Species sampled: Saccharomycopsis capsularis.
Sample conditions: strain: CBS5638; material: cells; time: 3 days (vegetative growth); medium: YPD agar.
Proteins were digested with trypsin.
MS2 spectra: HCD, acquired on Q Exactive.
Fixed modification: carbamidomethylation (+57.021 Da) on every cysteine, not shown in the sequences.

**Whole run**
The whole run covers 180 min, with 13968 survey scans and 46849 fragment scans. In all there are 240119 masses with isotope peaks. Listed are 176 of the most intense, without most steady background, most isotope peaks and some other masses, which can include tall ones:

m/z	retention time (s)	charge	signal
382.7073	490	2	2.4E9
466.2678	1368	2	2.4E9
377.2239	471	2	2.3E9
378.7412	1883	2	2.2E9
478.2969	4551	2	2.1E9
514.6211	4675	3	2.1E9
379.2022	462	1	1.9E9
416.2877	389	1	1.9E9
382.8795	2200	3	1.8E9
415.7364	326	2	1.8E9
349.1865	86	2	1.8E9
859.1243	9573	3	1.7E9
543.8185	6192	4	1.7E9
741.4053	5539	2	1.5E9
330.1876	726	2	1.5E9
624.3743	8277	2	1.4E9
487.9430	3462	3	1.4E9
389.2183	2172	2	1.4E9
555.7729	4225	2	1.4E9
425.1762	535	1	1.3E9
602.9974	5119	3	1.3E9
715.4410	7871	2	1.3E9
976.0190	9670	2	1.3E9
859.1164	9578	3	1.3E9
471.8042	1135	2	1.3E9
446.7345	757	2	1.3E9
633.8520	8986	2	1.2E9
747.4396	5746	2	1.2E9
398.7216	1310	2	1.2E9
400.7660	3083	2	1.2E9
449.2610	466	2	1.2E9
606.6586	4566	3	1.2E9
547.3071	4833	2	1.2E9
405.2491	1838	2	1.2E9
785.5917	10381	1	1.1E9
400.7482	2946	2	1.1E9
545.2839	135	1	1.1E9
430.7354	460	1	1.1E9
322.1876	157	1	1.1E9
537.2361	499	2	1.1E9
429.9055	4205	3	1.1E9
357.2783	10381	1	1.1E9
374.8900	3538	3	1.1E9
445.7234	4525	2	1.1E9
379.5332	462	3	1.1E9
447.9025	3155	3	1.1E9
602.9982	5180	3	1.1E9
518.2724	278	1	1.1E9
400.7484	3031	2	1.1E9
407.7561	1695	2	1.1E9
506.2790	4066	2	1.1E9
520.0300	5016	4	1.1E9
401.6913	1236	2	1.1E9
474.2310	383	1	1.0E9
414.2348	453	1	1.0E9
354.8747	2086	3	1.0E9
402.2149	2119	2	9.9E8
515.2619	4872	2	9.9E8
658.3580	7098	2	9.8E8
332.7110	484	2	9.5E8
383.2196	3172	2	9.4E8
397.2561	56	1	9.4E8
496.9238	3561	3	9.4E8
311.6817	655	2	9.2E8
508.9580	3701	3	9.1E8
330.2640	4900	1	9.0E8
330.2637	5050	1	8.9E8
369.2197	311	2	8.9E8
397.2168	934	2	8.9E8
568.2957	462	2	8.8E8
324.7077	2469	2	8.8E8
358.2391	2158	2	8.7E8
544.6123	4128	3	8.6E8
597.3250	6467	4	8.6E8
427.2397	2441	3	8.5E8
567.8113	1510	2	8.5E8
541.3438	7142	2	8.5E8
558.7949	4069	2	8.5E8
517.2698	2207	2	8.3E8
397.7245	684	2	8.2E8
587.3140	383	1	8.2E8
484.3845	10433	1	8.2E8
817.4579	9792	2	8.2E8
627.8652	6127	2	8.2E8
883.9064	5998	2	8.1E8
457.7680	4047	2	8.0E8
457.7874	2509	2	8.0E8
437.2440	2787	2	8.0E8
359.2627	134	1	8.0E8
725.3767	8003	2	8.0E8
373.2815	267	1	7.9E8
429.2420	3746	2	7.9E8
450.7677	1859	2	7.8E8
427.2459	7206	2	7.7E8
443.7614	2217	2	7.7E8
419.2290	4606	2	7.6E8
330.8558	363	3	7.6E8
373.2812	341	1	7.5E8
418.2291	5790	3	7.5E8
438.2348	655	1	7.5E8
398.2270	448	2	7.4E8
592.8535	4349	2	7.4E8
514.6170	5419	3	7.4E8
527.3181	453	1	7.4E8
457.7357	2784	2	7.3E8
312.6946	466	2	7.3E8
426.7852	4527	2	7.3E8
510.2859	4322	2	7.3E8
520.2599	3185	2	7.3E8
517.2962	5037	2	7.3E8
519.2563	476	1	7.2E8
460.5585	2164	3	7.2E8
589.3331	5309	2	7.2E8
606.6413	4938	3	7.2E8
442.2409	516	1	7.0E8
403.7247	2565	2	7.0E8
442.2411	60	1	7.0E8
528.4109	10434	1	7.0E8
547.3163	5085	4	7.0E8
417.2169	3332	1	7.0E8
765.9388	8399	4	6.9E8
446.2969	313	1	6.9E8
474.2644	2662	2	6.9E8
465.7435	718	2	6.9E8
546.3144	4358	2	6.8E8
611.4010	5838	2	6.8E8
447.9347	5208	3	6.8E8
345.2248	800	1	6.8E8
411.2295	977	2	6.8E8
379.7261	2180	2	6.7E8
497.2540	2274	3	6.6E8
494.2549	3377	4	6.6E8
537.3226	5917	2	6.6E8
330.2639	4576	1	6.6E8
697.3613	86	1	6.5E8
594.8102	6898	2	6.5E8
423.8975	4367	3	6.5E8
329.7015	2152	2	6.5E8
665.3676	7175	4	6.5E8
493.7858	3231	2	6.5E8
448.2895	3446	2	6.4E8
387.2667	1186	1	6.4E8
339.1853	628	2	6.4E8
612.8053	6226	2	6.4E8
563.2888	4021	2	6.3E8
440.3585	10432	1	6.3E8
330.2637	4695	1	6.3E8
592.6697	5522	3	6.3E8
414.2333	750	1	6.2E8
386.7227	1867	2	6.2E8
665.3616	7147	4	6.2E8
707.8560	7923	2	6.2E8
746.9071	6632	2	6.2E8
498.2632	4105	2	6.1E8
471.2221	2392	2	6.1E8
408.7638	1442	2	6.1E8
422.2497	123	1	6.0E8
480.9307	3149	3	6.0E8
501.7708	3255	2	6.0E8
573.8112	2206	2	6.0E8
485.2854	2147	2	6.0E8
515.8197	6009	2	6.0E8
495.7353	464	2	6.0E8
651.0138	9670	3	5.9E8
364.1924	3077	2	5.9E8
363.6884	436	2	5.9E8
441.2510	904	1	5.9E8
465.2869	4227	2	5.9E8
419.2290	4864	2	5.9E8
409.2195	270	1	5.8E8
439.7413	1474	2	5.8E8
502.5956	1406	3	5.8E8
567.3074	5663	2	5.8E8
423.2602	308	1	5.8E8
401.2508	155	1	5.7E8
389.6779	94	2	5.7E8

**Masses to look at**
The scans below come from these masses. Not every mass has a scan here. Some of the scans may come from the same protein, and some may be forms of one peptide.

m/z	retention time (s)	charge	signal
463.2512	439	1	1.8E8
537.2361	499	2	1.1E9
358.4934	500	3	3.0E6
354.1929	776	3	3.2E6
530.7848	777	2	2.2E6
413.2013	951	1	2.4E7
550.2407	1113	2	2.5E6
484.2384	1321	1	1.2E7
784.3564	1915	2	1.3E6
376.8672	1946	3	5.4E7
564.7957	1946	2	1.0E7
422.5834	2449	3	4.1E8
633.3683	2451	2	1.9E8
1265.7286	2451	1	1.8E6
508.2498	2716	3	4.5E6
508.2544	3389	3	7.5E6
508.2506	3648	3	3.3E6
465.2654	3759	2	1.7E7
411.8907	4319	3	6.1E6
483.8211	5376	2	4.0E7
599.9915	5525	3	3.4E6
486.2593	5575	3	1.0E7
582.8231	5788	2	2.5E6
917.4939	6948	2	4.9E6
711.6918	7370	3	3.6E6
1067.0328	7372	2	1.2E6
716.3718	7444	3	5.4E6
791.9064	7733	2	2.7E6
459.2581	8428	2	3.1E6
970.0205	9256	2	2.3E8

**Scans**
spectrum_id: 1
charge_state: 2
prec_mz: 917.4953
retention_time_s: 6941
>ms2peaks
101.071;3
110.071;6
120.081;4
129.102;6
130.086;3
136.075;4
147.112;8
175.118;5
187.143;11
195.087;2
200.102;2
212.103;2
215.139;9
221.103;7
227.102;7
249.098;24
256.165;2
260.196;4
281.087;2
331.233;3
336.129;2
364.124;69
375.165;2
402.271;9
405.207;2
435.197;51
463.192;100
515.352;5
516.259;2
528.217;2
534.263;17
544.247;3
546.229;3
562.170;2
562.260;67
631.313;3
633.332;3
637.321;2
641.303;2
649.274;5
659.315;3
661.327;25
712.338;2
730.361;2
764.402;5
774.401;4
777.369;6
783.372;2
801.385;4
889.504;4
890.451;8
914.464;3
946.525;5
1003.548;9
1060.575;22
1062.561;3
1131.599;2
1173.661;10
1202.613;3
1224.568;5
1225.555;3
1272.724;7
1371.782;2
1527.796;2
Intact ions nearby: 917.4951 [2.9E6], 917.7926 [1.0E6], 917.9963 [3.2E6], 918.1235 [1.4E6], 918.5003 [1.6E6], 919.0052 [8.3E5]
Candidate sequences:
  [Gln->pyro-Glu]-QHDVVVIGGGPGGYIAAIK	99%
Identified fragments: 101.071 = imm. Q, 110.071 = imm. H, 129.102 = y1-H2O, 130.086 = y1-NH3, 136.075 = imm. Y, 147.112 = y1, 212.103 = int. GGP, 221.103 = a2, 249.098 = b2, 256.165 = int. IAA, 260.196 = y2, 331.233 = y3, 336.129 = a3, 364.124 = b3, 375.165 = int. PGGY, 402.271 = y4, 435.197 = a4, 463.192 = b4, 515.352 = y5, 534.263 = a5, 544.247 = b5-H2O, 562.260 = b5, 633.332 = a6, 661.327 = b6, 774.401 = b7, 889.504 = y9, 946.525 = y10, 1003.548 = y11, 1060.575 = y12, 1173.661 = y13, 1272.724 = y14, 1371.782 = y15

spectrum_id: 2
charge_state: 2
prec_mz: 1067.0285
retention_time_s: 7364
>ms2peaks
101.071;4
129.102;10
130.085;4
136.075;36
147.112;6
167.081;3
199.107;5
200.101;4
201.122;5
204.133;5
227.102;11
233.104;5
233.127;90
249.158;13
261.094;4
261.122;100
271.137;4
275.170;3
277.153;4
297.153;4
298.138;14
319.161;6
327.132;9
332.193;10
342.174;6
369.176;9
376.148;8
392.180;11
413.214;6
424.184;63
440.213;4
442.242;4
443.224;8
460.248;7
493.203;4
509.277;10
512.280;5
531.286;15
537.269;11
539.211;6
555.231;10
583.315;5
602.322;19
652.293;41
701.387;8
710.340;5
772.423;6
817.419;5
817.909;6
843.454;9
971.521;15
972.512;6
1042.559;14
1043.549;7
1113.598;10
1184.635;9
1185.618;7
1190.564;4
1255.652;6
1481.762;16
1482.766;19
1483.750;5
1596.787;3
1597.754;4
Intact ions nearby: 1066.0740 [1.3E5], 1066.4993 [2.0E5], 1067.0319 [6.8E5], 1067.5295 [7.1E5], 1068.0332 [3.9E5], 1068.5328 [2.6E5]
Candidate sequences:
  PYYLDPEAAAAGAAAVAAQGQK	99%
Identified fragments: 101.071 = imm. Q, 129.102 = y1-H2O, 130.085 = y1-NH3, 136.075 = imm. Y, 147.112 = y1, 199.107 = int. PE-CO, 200.101 = int. AQ, 227.102 = int. PE, 233.127 = a2, 249.158 = int. YL-CO, 261.122 = b2, 271.137 = int. AAQ, 275.170 = y2, 277.153 = int. YL, 298.138 = int. PEA, 327.132 = int. YY, 332.193 = y3, 369.176 = int. PEAA, 392.180 = int. YLD, 424.184 = b3, 440.213 = int. YYL, 442.242 = y4-H2O, 443.224 = y4-NH3, 460.248 = y4, 531.286 = y5, 537.269 = b4, 602.322 = y6, 652.293 = b5, 701.387 = y7, 772.423 = y8, 971.521 = y11, 1042.559 = y12, 1113.598 = y13, 1184.635 = y14, 1481.762 = y17, 1482.766 = y17 13C, 1596.787 = y18

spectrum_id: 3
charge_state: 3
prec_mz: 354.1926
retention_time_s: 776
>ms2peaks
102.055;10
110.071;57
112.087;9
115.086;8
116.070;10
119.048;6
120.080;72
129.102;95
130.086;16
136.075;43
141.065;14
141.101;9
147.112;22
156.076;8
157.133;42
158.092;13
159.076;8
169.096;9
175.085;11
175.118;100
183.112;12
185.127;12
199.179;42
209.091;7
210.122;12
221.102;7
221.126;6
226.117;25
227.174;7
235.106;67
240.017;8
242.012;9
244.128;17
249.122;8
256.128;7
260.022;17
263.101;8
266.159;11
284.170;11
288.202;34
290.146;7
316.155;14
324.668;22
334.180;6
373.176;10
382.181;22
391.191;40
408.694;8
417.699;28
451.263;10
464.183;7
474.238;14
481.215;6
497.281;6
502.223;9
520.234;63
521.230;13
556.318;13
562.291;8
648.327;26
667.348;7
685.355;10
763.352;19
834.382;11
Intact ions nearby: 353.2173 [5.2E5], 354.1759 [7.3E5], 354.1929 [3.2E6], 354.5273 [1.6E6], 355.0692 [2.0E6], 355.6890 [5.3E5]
Candidate sequences:
  ILADKETDR	99%
Identified fragments: 102.055 = imm. E, 112.087 = imm. R-NH3, 158.092 = y1-NH3, 175.118 = y1, 199.179 = a2, 227.174 = b2, 290.146 = y2, 316.155 = y5-NH3++, 324.668 = y5++, 382.181 = y6++, 391.191 = y3, 408.694 = y7-H2O++, 417.699 = y7++, 474.238 = y8++, 502.223 = y4-H2O, 520.234 = y4, 648.327 = y5, 763.352 = y6, 834.382 = y7

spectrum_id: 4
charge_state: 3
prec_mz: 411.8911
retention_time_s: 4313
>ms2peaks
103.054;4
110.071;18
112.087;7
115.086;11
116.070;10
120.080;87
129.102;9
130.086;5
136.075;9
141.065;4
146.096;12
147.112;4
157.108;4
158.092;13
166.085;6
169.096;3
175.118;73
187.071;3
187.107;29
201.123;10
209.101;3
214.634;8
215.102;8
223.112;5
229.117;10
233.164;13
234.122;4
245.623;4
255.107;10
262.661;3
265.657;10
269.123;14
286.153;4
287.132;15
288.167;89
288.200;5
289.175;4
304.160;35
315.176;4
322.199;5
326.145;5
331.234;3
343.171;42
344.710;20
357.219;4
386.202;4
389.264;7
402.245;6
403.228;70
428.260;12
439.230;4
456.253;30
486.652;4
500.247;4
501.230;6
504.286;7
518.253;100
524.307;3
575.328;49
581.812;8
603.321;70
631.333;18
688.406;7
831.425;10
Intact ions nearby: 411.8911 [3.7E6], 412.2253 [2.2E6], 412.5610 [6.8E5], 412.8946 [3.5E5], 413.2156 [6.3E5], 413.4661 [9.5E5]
Candidate sequences:
  ADRLFIDVER	99%
Identified fragments: 112.087 = imm. R-NH3, 120.080 = imm. F, 157.108 = y1-H2O, 158.092 = y1-NH3, 175.118 = y1, 187.071 = b2, 187.107 = int. DV-CO, 201.123 = int. ID-CO, 215.102 = int. DV, 229.117 = int. ID, 286.153 = y2-H2O, 287.132 = y2-NH3, 304.160 = y2, 315.176 = a3, 326.145 = b3-NH3, 343.171 = b3, 386.202 = y3-NH3, 403.228 = y3, 428.260 = a4, 439.230 = b4-NH3, 456.253 = b4, 500.247 = y4-H2O, 501.230 = y4-NH3, 518.253 = y4, 575.328 = a5, 581.812 = y9++, 603.321 = b5, 631.333 = y5, 831.425 = b7

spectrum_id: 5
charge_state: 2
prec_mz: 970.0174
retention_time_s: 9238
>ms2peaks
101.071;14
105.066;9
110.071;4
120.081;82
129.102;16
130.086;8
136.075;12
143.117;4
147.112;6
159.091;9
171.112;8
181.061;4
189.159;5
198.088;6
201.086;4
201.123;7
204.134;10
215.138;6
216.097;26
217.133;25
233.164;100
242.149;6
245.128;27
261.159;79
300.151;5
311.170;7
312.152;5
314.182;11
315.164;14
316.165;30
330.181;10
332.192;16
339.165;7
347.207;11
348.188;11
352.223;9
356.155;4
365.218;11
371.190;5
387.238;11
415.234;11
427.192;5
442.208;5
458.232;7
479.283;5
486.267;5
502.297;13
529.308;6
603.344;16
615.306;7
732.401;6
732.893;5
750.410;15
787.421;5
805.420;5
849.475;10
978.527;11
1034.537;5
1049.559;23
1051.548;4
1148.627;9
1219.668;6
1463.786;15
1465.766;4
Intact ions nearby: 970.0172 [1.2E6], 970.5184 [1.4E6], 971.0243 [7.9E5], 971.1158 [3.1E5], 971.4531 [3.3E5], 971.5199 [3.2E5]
Candidate sequences: not identified

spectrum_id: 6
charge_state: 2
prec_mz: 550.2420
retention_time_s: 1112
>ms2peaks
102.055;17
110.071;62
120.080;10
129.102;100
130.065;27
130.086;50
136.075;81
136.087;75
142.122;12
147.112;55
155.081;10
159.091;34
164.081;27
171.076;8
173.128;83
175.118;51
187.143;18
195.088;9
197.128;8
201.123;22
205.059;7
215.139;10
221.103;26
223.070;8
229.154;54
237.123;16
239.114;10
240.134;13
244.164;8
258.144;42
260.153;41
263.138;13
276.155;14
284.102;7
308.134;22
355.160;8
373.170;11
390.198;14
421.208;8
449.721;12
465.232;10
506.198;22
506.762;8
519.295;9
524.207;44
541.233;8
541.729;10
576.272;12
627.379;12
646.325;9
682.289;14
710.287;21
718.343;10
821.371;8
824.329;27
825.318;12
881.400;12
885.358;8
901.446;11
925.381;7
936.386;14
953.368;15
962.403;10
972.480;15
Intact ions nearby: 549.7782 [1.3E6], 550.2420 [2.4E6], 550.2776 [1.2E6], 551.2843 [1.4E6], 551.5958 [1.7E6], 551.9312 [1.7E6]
Candidate sequences:
  [Delta:H(2)C(2)]-HGSSEWNEK	85%
Identified fragments: 102.055 = imm. E, 110.071 = imm. H, 129.102 = y1-H2O, 130.086 = y1-NH3, 136.087 = a1, 147.112 = y1, 159.091 = imm. W, 164.081 = b1, 221.103 = b2, 258.144 = y2-H2O, 276.155 = y2, 308.134 = b3, 373.170 = y3-NH3, 390.198 = y3, 506.198 = b5-H2O, 524.207 = b5, 541.233 = p-H2O++, 541.729 = p-NH3++, 576.272 = y4, 682.289 = a6, 710.287 = b6, 824.329 = b7, 925.381 = a8, 953.368 = b8

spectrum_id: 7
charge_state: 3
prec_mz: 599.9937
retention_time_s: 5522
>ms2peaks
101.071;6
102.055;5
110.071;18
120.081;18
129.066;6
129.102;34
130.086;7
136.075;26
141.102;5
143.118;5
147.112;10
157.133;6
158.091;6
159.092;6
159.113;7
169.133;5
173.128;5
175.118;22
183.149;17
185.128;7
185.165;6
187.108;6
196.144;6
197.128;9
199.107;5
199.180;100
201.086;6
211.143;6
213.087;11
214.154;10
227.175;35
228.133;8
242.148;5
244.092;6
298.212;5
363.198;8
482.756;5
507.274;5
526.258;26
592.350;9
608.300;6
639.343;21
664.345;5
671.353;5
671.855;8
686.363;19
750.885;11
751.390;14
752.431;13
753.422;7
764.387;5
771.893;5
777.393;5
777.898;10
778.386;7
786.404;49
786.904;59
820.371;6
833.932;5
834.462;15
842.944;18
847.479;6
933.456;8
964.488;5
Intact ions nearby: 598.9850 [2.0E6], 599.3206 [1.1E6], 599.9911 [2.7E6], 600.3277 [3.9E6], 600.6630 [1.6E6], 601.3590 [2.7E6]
Candidate sequences:
  LLAESGIKPDILFTSR + a potassium ion in place of a proton (+37.956 Da) (site open)	40%
Identified fragments: 102.055 = imm. E, 120.081 = imm. F, 158.091 = y1-NH3, 175.118 = y1, 199.180 = a2, 227.175 = b2, 298.212 = b3, 363.198 = y3, 686.363 = y12++, 750.885 = y13++, 751.390 = y13++ 13C, 777.393 = y14-H2O++, 777.898 = y14-H2O++ 13C, 786.404 = y14++, 786.904 = y14++ 13C, 833.932 = y15-H2O++, 842.944 = y15++

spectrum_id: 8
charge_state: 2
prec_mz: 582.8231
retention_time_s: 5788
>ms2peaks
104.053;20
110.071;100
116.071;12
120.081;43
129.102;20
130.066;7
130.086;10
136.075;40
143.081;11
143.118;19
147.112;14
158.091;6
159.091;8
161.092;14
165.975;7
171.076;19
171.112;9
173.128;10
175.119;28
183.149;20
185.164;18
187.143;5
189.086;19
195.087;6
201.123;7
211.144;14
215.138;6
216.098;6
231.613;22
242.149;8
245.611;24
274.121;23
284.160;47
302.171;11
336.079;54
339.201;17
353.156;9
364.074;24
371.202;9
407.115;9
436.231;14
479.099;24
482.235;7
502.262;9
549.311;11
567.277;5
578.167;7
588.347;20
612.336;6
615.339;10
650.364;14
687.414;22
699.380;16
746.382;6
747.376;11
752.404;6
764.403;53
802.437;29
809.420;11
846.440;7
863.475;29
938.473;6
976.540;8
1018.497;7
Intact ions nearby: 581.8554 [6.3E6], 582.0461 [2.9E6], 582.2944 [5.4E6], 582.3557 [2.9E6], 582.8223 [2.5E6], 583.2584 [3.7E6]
Candidate sequences:
  STLVNTLFNR	99%
Identified fragments: 120.081 = imm. F, 158.091 = y1-NH3, 161.092 = a2, 171.076 = b2-H2O, 175.119 = y1, 189.086 = b2, 284.160 = b3-H2O, 302.171 = b3, 436.231 = y3, 549.311 = y4, 650.364 = y5, 746.382 = y6-H2O, 747.376 = y6-NH3, 764.403 = y6, 846.440 = y7-NH3, 863.475 = y7, 976.540 = y8

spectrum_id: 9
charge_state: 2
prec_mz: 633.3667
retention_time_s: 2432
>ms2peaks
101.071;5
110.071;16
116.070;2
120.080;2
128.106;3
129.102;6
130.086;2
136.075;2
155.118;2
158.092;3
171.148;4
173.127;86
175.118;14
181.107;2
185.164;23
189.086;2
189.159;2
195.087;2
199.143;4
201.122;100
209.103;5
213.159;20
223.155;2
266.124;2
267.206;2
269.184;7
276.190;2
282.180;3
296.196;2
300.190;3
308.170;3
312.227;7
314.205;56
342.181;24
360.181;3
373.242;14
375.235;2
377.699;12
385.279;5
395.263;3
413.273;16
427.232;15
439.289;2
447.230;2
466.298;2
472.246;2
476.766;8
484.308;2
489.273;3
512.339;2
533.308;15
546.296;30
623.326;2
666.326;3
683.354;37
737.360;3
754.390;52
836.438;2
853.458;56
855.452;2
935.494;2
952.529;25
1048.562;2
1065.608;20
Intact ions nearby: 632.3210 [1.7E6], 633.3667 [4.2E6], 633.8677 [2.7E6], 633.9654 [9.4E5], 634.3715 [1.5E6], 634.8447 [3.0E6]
Candidate sequences:
  TVLVVAHGNSLR	99%
Identified fragments: 110.071 = imm. H, 158.092 = y1-NH3, 171.148 = int. VV-CO, 173.127 = a2, 175.118 = y1, 181.107 = int. AH-CO, 185.164 = int. VL-CO, 195.087 = int. HG, 199.143 = int. VV, 201.122 = b2, 209.103 = int. AH, 213.159 = int. VL, 266.124 = int. AHG, 296.196 = b3-H2O, 308.170 = int. VAH, 312.227 = int. VLV, 314.205 = b3, 342.181 = y6++, 375.235 = y3, 377.699 = y7++, 385.279 = a4, 395.263 = b4-H2O, 413.273 = b4, 427.232 = y8++, 472.246 = y4-NH3, 476.766 = y9++, 489.273 = y4, 512.339 = b5, 533.308 = y10++, 546.296 = y5, 666.326 = y6-NH3, 683.354 = y6, 737.360 = y7-NH3, 754.390 = y7, 836.438 = y8-NH3, 853.458 = y8, 935.494 = y9-NH3, 952.529 = y9, 1065.608 = y10

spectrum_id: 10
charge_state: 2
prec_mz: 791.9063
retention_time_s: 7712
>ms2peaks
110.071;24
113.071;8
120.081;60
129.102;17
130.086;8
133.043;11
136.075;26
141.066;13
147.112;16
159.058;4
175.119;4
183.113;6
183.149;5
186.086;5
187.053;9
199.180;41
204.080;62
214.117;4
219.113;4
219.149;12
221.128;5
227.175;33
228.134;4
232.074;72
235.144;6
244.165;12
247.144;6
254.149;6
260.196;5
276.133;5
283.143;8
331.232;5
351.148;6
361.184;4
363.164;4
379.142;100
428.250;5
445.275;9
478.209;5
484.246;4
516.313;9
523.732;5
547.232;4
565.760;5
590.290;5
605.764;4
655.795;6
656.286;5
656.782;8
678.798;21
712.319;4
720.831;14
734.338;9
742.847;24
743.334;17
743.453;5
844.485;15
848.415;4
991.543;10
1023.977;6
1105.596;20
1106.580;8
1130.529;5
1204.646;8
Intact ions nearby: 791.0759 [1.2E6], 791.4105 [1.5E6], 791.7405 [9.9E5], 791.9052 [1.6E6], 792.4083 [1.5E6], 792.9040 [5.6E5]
Candidate sequences:
  CAFVNFTNIANAIK	99%
Identified fragments: 120.081 = imm. F, 129.102 = y1-H2O, 130.086 = y1-NH3, 133.043 = a1, 147.112 = y1, 186.086 = int. AN, 204.080 = a2, 214.117 = int. VN, 219.113 = int. AF, 219.149 = int. FV-CO, 228.134 = int. NI, 232.074 = b2, 247.144 = int. FV, 260.196 = y2, 331.232 = y3, 351.148 = a3, 361.184 = int. FVN, 363.164 = int. NFT, 379.142 = b3, 428.250 = y4-NH3, 445.275 = y4, 478.209 = b4, 516.313 = y5, 844.485 = y8, 1105.596 = y10

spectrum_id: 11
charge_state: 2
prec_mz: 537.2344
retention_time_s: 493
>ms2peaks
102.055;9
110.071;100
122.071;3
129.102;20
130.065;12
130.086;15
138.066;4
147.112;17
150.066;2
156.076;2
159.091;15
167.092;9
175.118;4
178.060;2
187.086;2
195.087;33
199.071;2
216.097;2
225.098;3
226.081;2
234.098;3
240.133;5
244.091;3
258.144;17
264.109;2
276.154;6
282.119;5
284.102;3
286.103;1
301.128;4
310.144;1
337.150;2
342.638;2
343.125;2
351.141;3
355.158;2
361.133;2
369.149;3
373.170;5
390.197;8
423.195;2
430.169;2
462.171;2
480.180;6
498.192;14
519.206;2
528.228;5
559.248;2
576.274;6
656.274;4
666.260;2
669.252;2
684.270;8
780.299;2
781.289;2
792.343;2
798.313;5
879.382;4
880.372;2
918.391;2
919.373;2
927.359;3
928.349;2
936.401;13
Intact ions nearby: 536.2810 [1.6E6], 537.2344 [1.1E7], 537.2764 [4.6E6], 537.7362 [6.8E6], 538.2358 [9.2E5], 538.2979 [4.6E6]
Against scan 6, the neutral mass is about 26.02 Da lighter. Recurring here: that scan's y1, y2, y3 and y4. Moved by the same mass: scan 6's b2 to 195.087, b3 to 282.119, b5 to 498.192, b6 to 684.270, b7 to 798.313.
Candidate sequences:
  HGSSEWNEK	99%
Identified fragments: 102.055 = imm. E, 110.071 = imm. H, 129.102 = y1-H2O, 130.086 = y1-NH3, 147.112 = y1, 159.091 = imm. W, 167.092 = a2, 195.087 = b2, 216.097 = int. NE-CO, 226.081 = int. NE-H2O, 244.091 = int. NE, 258.144 = y2-H2O, 264.109 = b3-H2O, 276.154 = y2, 282.119 = b3, 301.128 = int. WN, 342.638 = b6++, 351.141 = b4-H2O, 361.133 = int. GSSE, 369.149 = b4, 373.170 = y3-NH3, 390.197 = y3, 430.169 = int. EWN, 480.180 = b5-H2O, 498.192 = b5, 528.228 = p-H2O++, 559.248 = y4-NH3, 576.274 = y4, 656.274 = a6, 666.260 = b6-H2O, 684.270 = b6, 780.299 = b7-H2O, 781.289 = b7-NH3, 792.343 = y6, 798.313 = b7, 879.382 = y7, 918.391 = y8-H2O, 919.373 = y8-NH3, 927.359 = b8, 936.401 = y8

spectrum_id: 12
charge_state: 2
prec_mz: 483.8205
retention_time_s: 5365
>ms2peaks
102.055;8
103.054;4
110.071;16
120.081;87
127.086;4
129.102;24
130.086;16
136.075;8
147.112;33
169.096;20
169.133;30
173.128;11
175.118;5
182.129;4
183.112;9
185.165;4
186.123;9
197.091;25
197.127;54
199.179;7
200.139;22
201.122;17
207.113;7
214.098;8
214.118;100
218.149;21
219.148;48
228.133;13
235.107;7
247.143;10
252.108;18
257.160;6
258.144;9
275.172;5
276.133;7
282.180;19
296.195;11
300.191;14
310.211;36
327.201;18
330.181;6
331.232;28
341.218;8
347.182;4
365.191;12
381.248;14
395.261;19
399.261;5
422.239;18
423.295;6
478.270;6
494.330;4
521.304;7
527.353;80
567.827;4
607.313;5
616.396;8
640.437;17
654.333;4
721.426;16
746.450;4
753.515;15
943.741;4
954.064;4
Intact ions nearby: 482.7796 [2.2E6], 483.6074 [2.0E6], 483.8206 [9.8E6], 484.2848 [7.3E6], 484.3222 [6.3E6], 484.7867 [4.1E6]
Candidate sequences:
  VNLIPVIAK	90%
Identified fragments: 129.102 = y1-H2O, 130.086 = y1-NH3, 147.112 = y1, 186.123 = a2, 197.091 = b2-NH3, 200.139 = y2-H2O, 201.122 = y2-NH3, 214.118 = b2, 218.149 = y2, 310.211 = int. IPV, 327.201 = b3, 331.232 = y3, 341.218 = int. NLI, 381.248 = int. PVIA, 423.295 = int. LIPV, 527.353 = y5, 640.437 = y6, 753.515 = y7

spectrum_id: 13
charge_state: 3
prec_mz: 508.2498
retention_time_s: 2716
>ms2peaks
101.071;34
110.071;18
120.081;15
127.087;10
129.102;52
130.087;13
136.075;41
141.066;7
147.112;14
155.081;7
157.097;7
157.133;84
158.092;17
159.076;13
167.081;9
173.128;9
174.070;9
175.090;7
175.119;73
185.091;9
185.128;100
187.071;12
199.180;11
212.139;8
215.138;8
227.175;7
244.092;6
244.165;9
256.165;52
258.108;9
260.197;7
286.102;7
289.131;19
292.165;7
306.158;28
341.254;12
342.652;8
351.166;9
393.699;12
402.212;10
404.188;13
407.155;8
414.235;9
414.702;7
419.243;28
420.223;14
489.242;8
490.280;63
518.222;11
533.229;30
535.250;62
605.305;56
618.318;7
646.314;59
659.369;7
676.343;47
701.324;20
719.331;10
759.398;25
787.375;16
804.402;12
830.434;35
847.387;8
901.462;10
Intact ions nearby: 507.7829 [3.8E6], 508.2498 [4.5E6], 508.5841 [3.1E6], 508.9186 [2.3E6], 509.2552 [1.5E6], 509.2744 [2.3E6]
Candidate sequences:
  KYQDPSQADAIMR	99%
Identified fragments: 101.071 = imm. Q, 136.075 = imm. Y, 157.097 = int. PS-CO, 157.133 = int. AI-CO, 158.092 = y1-NH3, 159.076 = int. AD-CO, 167.081 = int. PS-H2O, 175.119 = y1, 185.091 = int. PS, 185.128 = int. AI, 187.071 = int. AD, 244.092 = int. QD, 258.108 = int. ADA, 289.131 = y2-NH3, 292.165 = b2, 306.158 = y2, 351.166 = b6-H2O++, 393.699 = y7-H2O++, 402.212 = b3-H2O, 407.155 = int. YQD, 419.243 = y3, 420.223 = b3, 490.280 = y4, 518.222 = b4-NH3, 535.250 = b4, 605.305 = y5, 676.343 = y6, 701.324 = b6-H2O, 719.331 = b6, 787.375 = y7-NH3, 804.402 = y7, 847.387 = b7

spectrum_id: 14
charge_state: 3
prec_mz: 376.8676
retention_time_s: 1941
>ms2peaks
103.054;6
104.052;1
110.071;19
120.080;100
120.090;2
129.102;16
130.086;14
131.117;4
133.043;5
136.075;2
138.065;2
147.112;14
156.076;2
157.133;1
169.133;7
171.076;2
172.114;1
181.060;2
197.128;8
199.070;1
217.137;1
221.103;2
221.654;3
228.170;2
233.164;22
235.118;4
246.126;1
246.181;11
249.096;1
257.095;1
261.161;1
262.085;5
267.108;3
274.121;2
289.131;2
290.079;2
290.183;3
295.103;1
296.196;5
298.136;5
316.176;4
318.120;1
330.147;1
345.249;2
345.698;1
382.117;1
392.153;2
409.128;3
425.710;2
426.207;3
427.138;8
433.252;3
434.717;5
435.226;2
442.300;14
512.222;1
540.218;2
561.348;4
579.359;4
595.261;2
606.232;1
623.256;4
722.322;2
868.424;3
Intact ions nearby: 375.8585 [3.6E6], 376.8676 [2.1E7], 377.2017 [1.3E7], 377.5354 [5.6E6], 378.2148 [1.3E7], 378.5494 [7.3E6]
Candidate sequences:
  FICEHPVVK	99%
Identified fragments: 110.071 = imm. H, 120.080 = imm. F, 129.102 = y1-H2O, 130.086 = y1-NH3, 133.043 = imm. C(cam), 147.112 = y1, 169.133 = int. PV-CO, 197.128 = int. PV, 221.654 = y4++, 228.170 = y2-H2O, 233.164 = a2, 235.118 = int. HP, 246.126 = int. IC-CO, 246.181 = y2, 249.096 = int. EH-H2O, 261.161 = b2, 262.085 = int. CE-CO, 267.108 = int. EH, 274.121 = int. IC, 290.079 = int. CE, 290.183 = y5++, 296.196 = int. PVV, 345.249 = y3, 345.698 = y6-H2O++, 409.128 = int. CEH-H2O, 425.710 = y7-H2O++, 426.207 = y7-NH3++, 427.138 = int. CEH, 433.252 = int. HPVV, 434.717 = y7++, 442.300 = y4, 540.218 = int. ICEH, 579.359 = y5, 868.424 = y7

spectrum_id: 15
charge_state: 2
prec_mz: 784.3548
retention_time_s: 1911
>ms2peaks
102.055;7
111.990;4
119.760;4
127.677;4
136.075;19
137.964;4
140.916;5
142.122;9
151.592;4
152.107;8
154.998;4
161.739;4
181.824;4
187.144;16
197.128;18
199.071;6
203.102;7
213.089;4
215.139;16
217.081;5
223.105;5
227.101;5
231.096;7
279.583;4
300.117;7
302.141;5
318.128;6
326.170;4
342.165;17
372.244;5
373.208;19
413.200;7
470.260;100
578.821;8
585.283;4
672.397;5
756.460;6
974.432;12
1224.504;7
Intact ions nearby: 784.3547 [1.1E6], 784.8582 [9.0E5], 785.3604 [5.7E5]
Candidate sequences:
  LTESYSSSQDPPEK	90%
Identified fragments: 102.055 = imm. E, 136.075 = imm. Y, 187.144 = a2, 197.128 = b2-H2O, 199.071 = int. ES-H2O, 203.102 = int. TE-CO, 213.089 = int. DP, 215.139 = b2, 217.081 = int. ES, 227.101 = int. PE, 231.096 = int. TE, 300.117 = int. TES-H2O, 318.128 = int. TES, 326.170 = b3-H2O, 373.208 = y3, 413.200 = b4-H2O, 470.260 = y4, 585.283 = y5, 974.432 = y9

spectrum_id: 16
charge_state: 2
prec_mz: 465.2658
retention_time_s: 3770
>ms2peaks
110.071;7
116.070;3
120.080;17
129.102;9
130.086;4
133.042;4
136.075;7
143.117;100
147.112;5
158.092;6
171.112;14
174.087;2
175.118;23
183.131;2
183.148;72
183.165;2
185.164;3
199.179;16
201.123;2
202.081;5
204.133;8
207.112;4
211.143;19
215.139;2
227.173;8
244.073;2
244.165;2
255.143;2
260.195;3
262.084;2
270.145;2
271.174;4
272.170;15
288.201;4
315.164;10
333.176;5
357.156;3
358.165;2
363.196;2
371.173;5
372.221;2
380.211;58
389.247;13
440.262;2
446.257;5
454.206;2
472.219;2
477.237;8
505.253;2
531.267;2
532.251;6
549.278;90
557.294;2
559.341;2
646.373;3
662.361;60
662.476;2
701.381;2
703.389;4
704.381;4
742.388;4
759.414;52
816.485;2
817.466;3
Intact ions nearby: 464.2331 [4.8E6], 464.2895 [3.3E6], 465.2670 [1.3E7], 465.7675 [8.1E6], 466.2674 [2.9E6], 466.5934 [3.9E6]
Candidate sequences:
  GIPLCTLR	98%
Identified fragments: 133.042 = imm. C(cam), 143.117 = a2, 158.092 = y1-NH3, 171.112 = b2, 175.118 = y1, 183.148 = int. IP-CO, 211.143 = int. IP, 215.139 = int. TL, 244.073 = int. CT-H2O, 262.084 = int. CT, 271.174 = y2-NH3, 288.201 = y2, 371.173 = int. PLC, 372.221 = y3-NH3, 380.211 = y6++, 389.247 = y3, 472.219 = int. PLCT, 531.267 = y4-H2O, 532.251 = y4-NH3, 549.278 = y4, 662.361 = y5, 742.388 = y6-NH3, 759.414 = y6

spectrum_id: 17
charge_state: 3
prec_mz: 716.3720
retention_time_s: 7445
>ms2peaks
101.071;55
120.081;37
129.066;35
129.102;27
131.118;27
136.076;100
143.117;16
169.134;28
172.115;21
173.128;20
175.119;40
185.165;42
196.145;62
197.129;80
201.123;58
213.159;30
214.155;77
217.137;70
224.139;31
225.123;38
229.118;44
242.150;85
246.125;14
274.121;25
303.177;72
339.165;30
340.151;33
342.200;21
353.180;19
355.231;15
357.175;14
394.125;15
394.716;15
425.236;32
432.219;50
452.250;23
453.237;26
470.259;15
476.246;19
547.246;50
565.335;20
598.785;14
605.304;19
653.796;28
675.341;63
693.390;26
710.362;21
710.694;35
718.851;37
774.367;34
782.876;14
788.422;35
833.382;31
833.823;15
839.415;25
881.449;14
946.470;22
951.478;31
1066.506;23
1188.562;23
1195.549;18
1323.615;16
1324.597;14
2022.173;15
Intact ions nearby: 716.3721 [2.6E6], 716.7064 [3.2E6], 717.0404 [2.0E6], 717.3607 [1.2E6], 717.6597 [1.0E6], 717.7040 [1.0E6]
Candidate sequences:
  QLDLLQLQEDYIKDEQR	99%
Identified fragments: 101.071 = a1, 136.076 = imm. Y, 175.119 = y1, 201.123 = int. LD-CO, 214.155 = a2, 224.139 = b2-H2O, 225.123 = b2-NH3, 229.118 = int. LD, 242.150 = b2, 303.177 = y2, 339.165 = b3-H2O, 340.151 = b3-NH3, 342.200 = int. LDL, 355.231 = int. LLQ, 357.175 = b3, 394.716 = y6++, 432.219 = y3, 452.250 = b4-H2O, 453.237 = b4-NH3, 470.259 = b4, 476.246 = y7++, 547.246 = y4, 565.335 = b5-H2O, 653.796 = y10-NH3++, 675.341 = y5, 693.390 = b6-H2O, 710.362 = p-H2O+++, 710.694 = p-NH3+++, 718.851 = y11++, 774.367 = y12-NH3++, 782.876 = y12++, 788.422 = y6, 839.415 = y13++, 951.478 = y7, 1066.506 = y8, 1195.549 = y9, 1323.615 = y10

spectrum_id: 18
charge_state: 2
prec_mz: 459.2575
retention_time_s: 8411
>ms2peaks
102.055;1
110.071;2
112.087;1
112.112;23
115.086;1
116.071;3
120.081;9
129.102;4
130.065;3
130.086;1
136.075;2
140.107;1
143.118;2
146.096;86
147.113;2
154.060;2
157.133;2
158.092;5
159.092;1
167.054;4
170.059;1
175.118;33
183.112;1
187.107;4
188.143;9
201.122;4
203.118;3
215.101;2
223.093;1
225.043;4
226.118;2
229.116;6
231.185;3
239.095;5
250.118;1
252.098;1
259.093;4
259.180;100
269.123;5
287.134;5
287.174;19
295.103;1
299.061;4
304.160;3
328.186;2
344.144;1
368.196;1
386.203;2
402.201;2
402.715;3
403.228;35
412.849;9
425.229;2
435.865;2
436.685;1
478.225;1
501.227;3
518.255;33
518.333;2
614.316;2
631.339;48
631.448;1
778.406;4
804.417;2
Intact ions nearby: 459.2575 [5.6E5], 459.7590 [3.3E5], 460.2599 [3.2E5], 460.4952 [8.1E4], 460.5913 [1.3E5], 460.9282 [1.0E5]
Compared with scan 4, the neutral mass is about 316.15 Da lighter. The peaks in common include scan 4's y1, y2, y3, y4 and y5. Moved by the same mass: that scan's b4 to 140.107 (b1 here), b5 to 287.174 (b2 here).
Candidate sequences:
  [Delta:H(2)C(2)]-LFIDVER	85%
Identified fragments: 102.055 = imm. E, 112.087 = imm. R-NH3, 112.112 = a1, 120.081 = imm. F, 140.107 = b1, 158.092 = y1-NH3, 175.118 = y1, 187.107 = int. DV-CO, 201.122 = int. ID-CO, 215.101 = int. DV, 229.116 = int. ID, 259.180 = a2, 287.134 = y2-NH3, 287.174 = b2, 304.160 = y2, 328.186 = int. IDV, 344.144 = int. DVE, 386.203 = y3-NH3, 403.228 = y3, 501.227 = y4-NH3, 518.255 = y4, 614.316 = y5-NH3, 631.339 = y5, 778.406 = y6

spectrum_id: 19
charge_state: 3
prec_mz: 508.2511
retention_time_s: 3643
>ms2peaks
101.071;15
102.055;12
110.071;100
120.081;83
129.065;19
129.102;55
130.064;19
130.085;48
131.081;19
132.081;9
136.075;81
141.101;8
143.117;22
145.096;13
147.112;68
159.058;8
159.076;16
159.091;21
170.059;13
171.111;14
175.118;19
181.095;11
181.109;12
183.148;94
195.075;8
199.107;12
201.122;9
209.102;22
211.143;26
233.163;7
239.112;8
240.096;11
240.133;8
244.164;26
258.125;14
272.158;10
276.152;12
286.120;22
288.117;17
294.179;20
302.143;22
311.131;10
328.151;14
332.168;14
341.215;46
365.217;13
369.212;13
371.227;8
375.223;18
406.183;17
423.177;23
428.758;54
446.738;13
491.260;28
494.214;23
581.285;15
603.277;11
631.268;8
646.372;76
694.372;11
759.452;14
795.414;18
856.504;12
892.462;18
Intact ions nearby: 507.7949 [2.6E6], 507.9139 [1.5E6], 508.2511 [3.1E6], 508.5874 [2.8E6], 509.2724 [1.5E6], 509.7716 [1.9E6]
Candidate sequences:
  [Delta:H(2)C(2)]-VCHAHPTLSEAFK	90%
Identified fragments: 102.055 = imm. E, 110.071 = imm. H, 120.081 = imm. F, 129.102 = y1-H2O, 130.085 = y1-NH3, 147.112 = y1, 258.125 = a2, 286.120 = b2, 288.117 = int. SEA, 294.179 = y2, 365.217 = y3, 406.183 = b7-H2O++, 423.177 = b3, 446.738 = y8++, 494.214 = b4, 581.285 = y5, 603.277 = a5, 631.268 = b5, 694.372 = y6, 795.414 = y7, 892.462 = y8

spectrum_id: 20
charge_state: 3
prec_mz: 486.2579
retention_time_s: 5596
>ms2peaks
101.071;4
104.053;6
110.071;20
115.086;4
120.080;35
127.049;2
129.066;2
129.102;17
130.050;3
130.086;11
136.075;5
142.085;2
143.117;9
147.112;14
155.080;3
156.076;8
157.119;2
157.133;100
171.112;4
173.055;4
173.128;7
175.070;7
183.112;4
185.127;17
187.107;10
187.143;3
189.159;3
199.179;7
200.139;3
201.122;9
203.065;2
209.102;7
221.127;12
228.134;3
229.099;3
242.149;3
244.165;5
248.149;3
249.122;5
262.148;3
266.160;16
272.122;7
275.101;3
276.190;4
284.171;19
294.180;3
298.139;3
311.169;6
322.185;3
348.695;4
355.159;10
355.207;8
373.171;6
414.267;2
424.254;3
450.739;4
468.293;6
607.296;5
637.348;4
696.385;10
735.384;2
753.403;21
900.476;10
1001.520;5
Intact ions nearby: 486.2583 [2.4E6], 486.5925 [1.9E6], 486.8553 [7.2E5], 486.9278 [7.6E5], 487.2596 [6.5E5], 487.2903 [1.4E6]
Candidate sequences:
  AIGDVTFGPMLAHK	99%
Identified fragments: 104.053 = imm. M, 110.071 = imm. H, 120.080 = imm. F, 129.102 = y1-H2O, 130.086 = y1-NH3, 143.117 = int. IG-CO, 147.112 = y1, 155.080 = int. GP, 157.133 = a2, 171.112 = int. IG, 173.055 = int. GD, 173.128 = int. VT-CO, 183.112 = int. VT-H2O, 185.127 = b2, 201.122 = int. VT, 209.102 = int. AH, 221.127 = int. TF-CO, 229.099 = int. PM, 242.149 = b3, 249.122 = int. TF, 266.160 = y2-H2O, 272.122 = int. GDV, 284.171 = y2, 322.185 = int. LAH, 348.695 = y6++, 355.207 = y3, 373.171 = int. GDVT, 450.739 = y8++, 468.293 = y4, 696.385 = y6, 753.403 = y7, 900.476 = y8, 1001.520 = y9

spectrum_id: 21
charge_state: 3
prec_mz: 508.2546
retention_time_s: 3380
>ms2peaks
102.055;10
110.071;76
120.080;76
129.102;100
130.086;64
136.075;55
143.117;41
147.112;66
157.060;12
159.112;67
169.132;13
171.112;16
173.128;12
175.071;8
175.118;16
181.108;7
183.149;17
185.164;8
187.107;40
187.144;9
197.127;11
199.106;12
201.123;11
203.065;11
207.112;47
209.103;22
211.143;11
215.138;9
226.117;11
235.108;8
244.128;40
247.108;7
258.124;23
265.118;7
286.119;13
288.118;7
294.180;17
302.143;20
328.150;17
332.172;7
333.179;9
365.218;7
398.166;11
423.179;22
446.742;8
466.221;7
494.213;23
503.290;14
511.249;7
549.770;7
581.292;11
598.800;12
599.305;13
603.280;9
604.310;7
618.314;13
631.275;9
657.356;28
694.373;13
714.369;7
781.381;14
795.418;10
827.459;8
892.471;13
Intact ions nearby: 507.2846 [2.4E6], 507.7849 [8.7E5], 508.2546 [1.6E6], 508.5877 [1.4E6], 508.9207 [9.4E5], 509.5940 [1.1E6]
The same precursor as scan 19, but 4 min earlier. Recurring here: scan 19's y1, y2, y3, y5, y6, y7, y8 and y8++.
Candidate sequences:
  [Delta:H(2)C(2)]-VCHAHPTLSEAFK	90%
Identified fragments: 102.055 = imm. E, 110.071 = imm. H, 120.080 = imm. F, 129.102 = y1-H2O, 130.086 = y1-NH3, 147.112 = y1, 258.124 = a2, 286.119 = b2, 288.118 = int. SEA, 294.180 = y2, 365.218 = y3, 423.179 = b3, 446.742 = y8++, 466.221 = a4, 494.213 = b4, 581.292 = y5, 599.305 = int. PTLSEA, 603.280 = a5, 631.275 = b5, 694.373 = y6, 795.418 = y7, 892.471 = y8

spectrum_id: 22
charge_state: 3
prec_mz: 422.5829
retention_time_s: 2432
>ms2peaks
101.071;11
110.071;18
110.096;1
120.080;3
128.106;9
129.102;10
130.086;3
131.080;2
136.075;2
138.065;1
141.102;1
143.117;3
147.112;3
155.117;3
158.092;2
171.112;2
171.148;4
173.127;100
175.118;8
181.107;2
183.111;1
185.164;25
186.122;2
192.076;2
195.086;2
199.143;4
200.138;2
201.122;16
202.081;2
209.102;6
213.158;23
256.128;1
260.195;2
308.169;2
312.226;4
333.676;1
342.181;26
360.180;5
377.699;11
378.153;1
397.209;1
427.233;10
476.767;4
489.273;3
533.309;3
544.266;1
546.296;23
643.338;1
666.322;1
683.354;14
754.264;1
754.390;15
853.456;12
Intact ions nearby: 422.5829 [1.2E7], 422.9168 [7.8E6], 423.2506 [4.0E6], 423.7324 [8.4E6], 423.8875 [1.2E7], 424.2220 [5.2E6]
The same neutral mass as scan 9, at another charge and at about the same time. The peaks in common include scan 9's y6, y6++, y7, y7++, y8, y8++, y9++ and y10++.
Candidate sequences:
  TVLVVAHGNSLR	99%
Identified fragments: 110.071 = imm. H, 143.117 = int. VA-CO, 158.092 = y1-NH3, 171.112 = int. VA, 171.148 = int. VV-CO, 173.127 = a2, 175.118 = y1, 181.107 = int. AH-CO, 183.111 = b2-H2O, 185.164 = int. VL-CO, 195.086 = int. HG, 199.143 = int. VV, 201.122 = b2, 202.081 = int. NS, 209.102 = int. AH, 213.158 = int. VL, 308.169 = int. VAH, 312.226 = int. VLV, 342.181 = y6++, 377.699 = y7++, 427.233 = y8++, 476.767 = y9++, 489.273 = y4, 533.309 = y10++, 546.296 = y5, 666.322 = y6-NH3, 683.354 = y6, 754.390 = y7, 853.456 = y8

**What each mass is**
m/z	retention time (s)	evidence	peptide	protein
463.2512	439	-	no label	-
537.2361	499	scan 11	HGSSEWNEK	phosphoglycerate mutase (2,3-diphosphoglycerate-dependent) (A0AAV5QM16)
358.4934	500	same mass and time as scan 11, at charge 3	HGSSEWNEK	phosphoglycerate mutase (2,3-diphosphoglycerate-dependent) (A0AAV5QM16)
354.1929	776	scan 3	ILADKETDR	Dihydrolipoyl dehydrogenase (A0AAV5QH61)
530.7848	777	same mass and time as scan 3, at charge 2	ILADKETDR	Dihydrolipoyl dehydrogenase (A0AAV5QH61)
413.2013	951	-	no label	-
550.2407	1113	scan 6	[Delta:H(2)C(2)]-HGSSEWNEK	phosphoglycerate mutase (2,3-diphosphoglycerate-dependent) (A0AAV5QM16)
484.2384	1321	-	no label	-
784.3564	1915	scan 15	LTESYSSSQDPPEK	E1 ubiquitin-activating enzyme (A0AAV5QP46)
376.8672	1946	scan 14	FICEHPVVK	Succinate-semialdehyde dehydrogenase (A0AAV5QH55)
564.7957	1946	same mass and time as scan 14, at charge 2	FICEHPVVK	Succinate-semialdehyde dehydrogenase (A0AAV5QH55)
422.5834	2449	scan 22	TVLVVAHGNSLR	phosphoglycerate mutase (2,3-diphosphoglycerate-dependent) (A0AAV5QM16)
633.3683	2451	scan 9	TVLVVAHGNSLR	phosphoglycerate mutase (2,3-diphosphoglycerate-dependent) (A0AAV5QM16)
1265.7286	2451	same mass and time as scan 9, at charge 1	TVLVVAHGNSLR	phosphoglycerate mutase (2,3-diphosphoglycerate-dependent) (A0AAV5QM16)
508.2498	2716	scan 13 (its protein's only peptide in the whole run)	KYQDPSQADAIMR	Palmitoyltransferase (A0AAV5QS36) (rests on one peptide)
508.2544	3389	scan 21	[Delta:H(2)C(2)]-VCHAHPTLSEAFK	Dihydrolipoyl dehydrogenase (A0AAV5QH61)
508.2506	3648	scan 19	[Delta:H(2)C(2)]-VCHAHPTLSEAFK	Dihydrolipoyl dehydrogenase (A0AAV5QH61)
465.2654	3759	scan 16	GIPLCTLR	E1 ubiquitin-activating enzyme (A0AAV5QP46)
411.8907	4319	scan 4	ADRLFIDVER	phosphoglycerate mutase (2,3-diphosphoglycerate-dependent) (A0AAV5QM16)
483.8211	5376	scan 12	VNLIPVIAK	Septin (A0AAV5QTF7)
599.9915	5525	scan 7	LLAESGIKPDILFTSR with a potassium ion in place of a proton (+37.956 Da) (unlocalised) (only a guess)	phosphoglycerate mutase (2,3-diphosphoglycerate-dependent) (A0AAV5QM16), if the peptide is right
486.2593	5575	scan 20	AIGDVTFGPMLAHK	Dihydrolipoyl dehydrogenase (A0AAV5QH61)
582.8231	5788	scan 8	STLVNTLFNR	Septin (A0AAV5QTF7)
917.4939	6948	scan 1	[Gln->pyro-Glu]-QHDVVVIGGGPGGYIAAIK	Dihydrolipoyl dehydrogenase (A0AAV5QH61)
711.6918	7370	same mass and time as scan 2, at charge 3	PYYLDPEAAAAGAAAVAAQGQK	phosphoglycerate mutase (2,3-diphosphoglycerate-dependent) (A0AAV5QM16)
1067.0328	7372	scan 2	PYYLDPEAAAAGAAAVAAQGQK	phosphoglycerate mutase (2,3-diphosphoglycerate-dependent) (A0AAV5QM16)
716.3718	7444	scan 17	QLDLLQLQEDYIKDEQR	26S proteasome regulatory subunit 6B homolog (A0AAV5QKA2)
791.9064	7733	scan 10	CAFVNFTNIANAIK	Mrn1 protein (A0AAV5QTA2)
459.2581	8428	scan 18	[Delta:H(2)C(2)]-LFIDVER	phosphoglycerate mutase (2,3-diphosphoglycerate-dependent) (A0AAV5QM16)
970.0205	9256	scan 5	no label	-

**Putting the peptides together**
- Scans 1, 3, 19, 20 and 21: 4 peptides of Dihydrolipoyl dehydrogenase (DASC09_015950, A0AAV5QH61, Saccharomycopsis crataegensis). These scans cover residues 27-45, 338-351, 427-435 and 469-481 of its 494 residues.
- Scans 2, 4, 6, 9, 11, 18 and 22: 5 peptides of phosphoglycerate mutase (2,3-diphosphoglycerate-dependent) (DASC09_027150, A0AAV5QM16, Saccharomycopsis crataegensis). These scans cover residues 10-18, 73-82, 177-188 and 227-248 of its 249 residues. Scan 7 may belong here too.
- Scans 8 and 12: 2 peptides of Septin (DASC09_051710, A0AAV5QTF7, Saccharomycopsis crataegensis). These scans cover residues 100-109 and 224-232 of its 461 residues.
- Scans 15 and 16: 2 peptides of E1 ubiquitin-activating enzyme (DASC09_036170, A0AAV5QP46, Saccharomycopsis crataegensis). These scans cover residues 584-605 of its 1029 residues.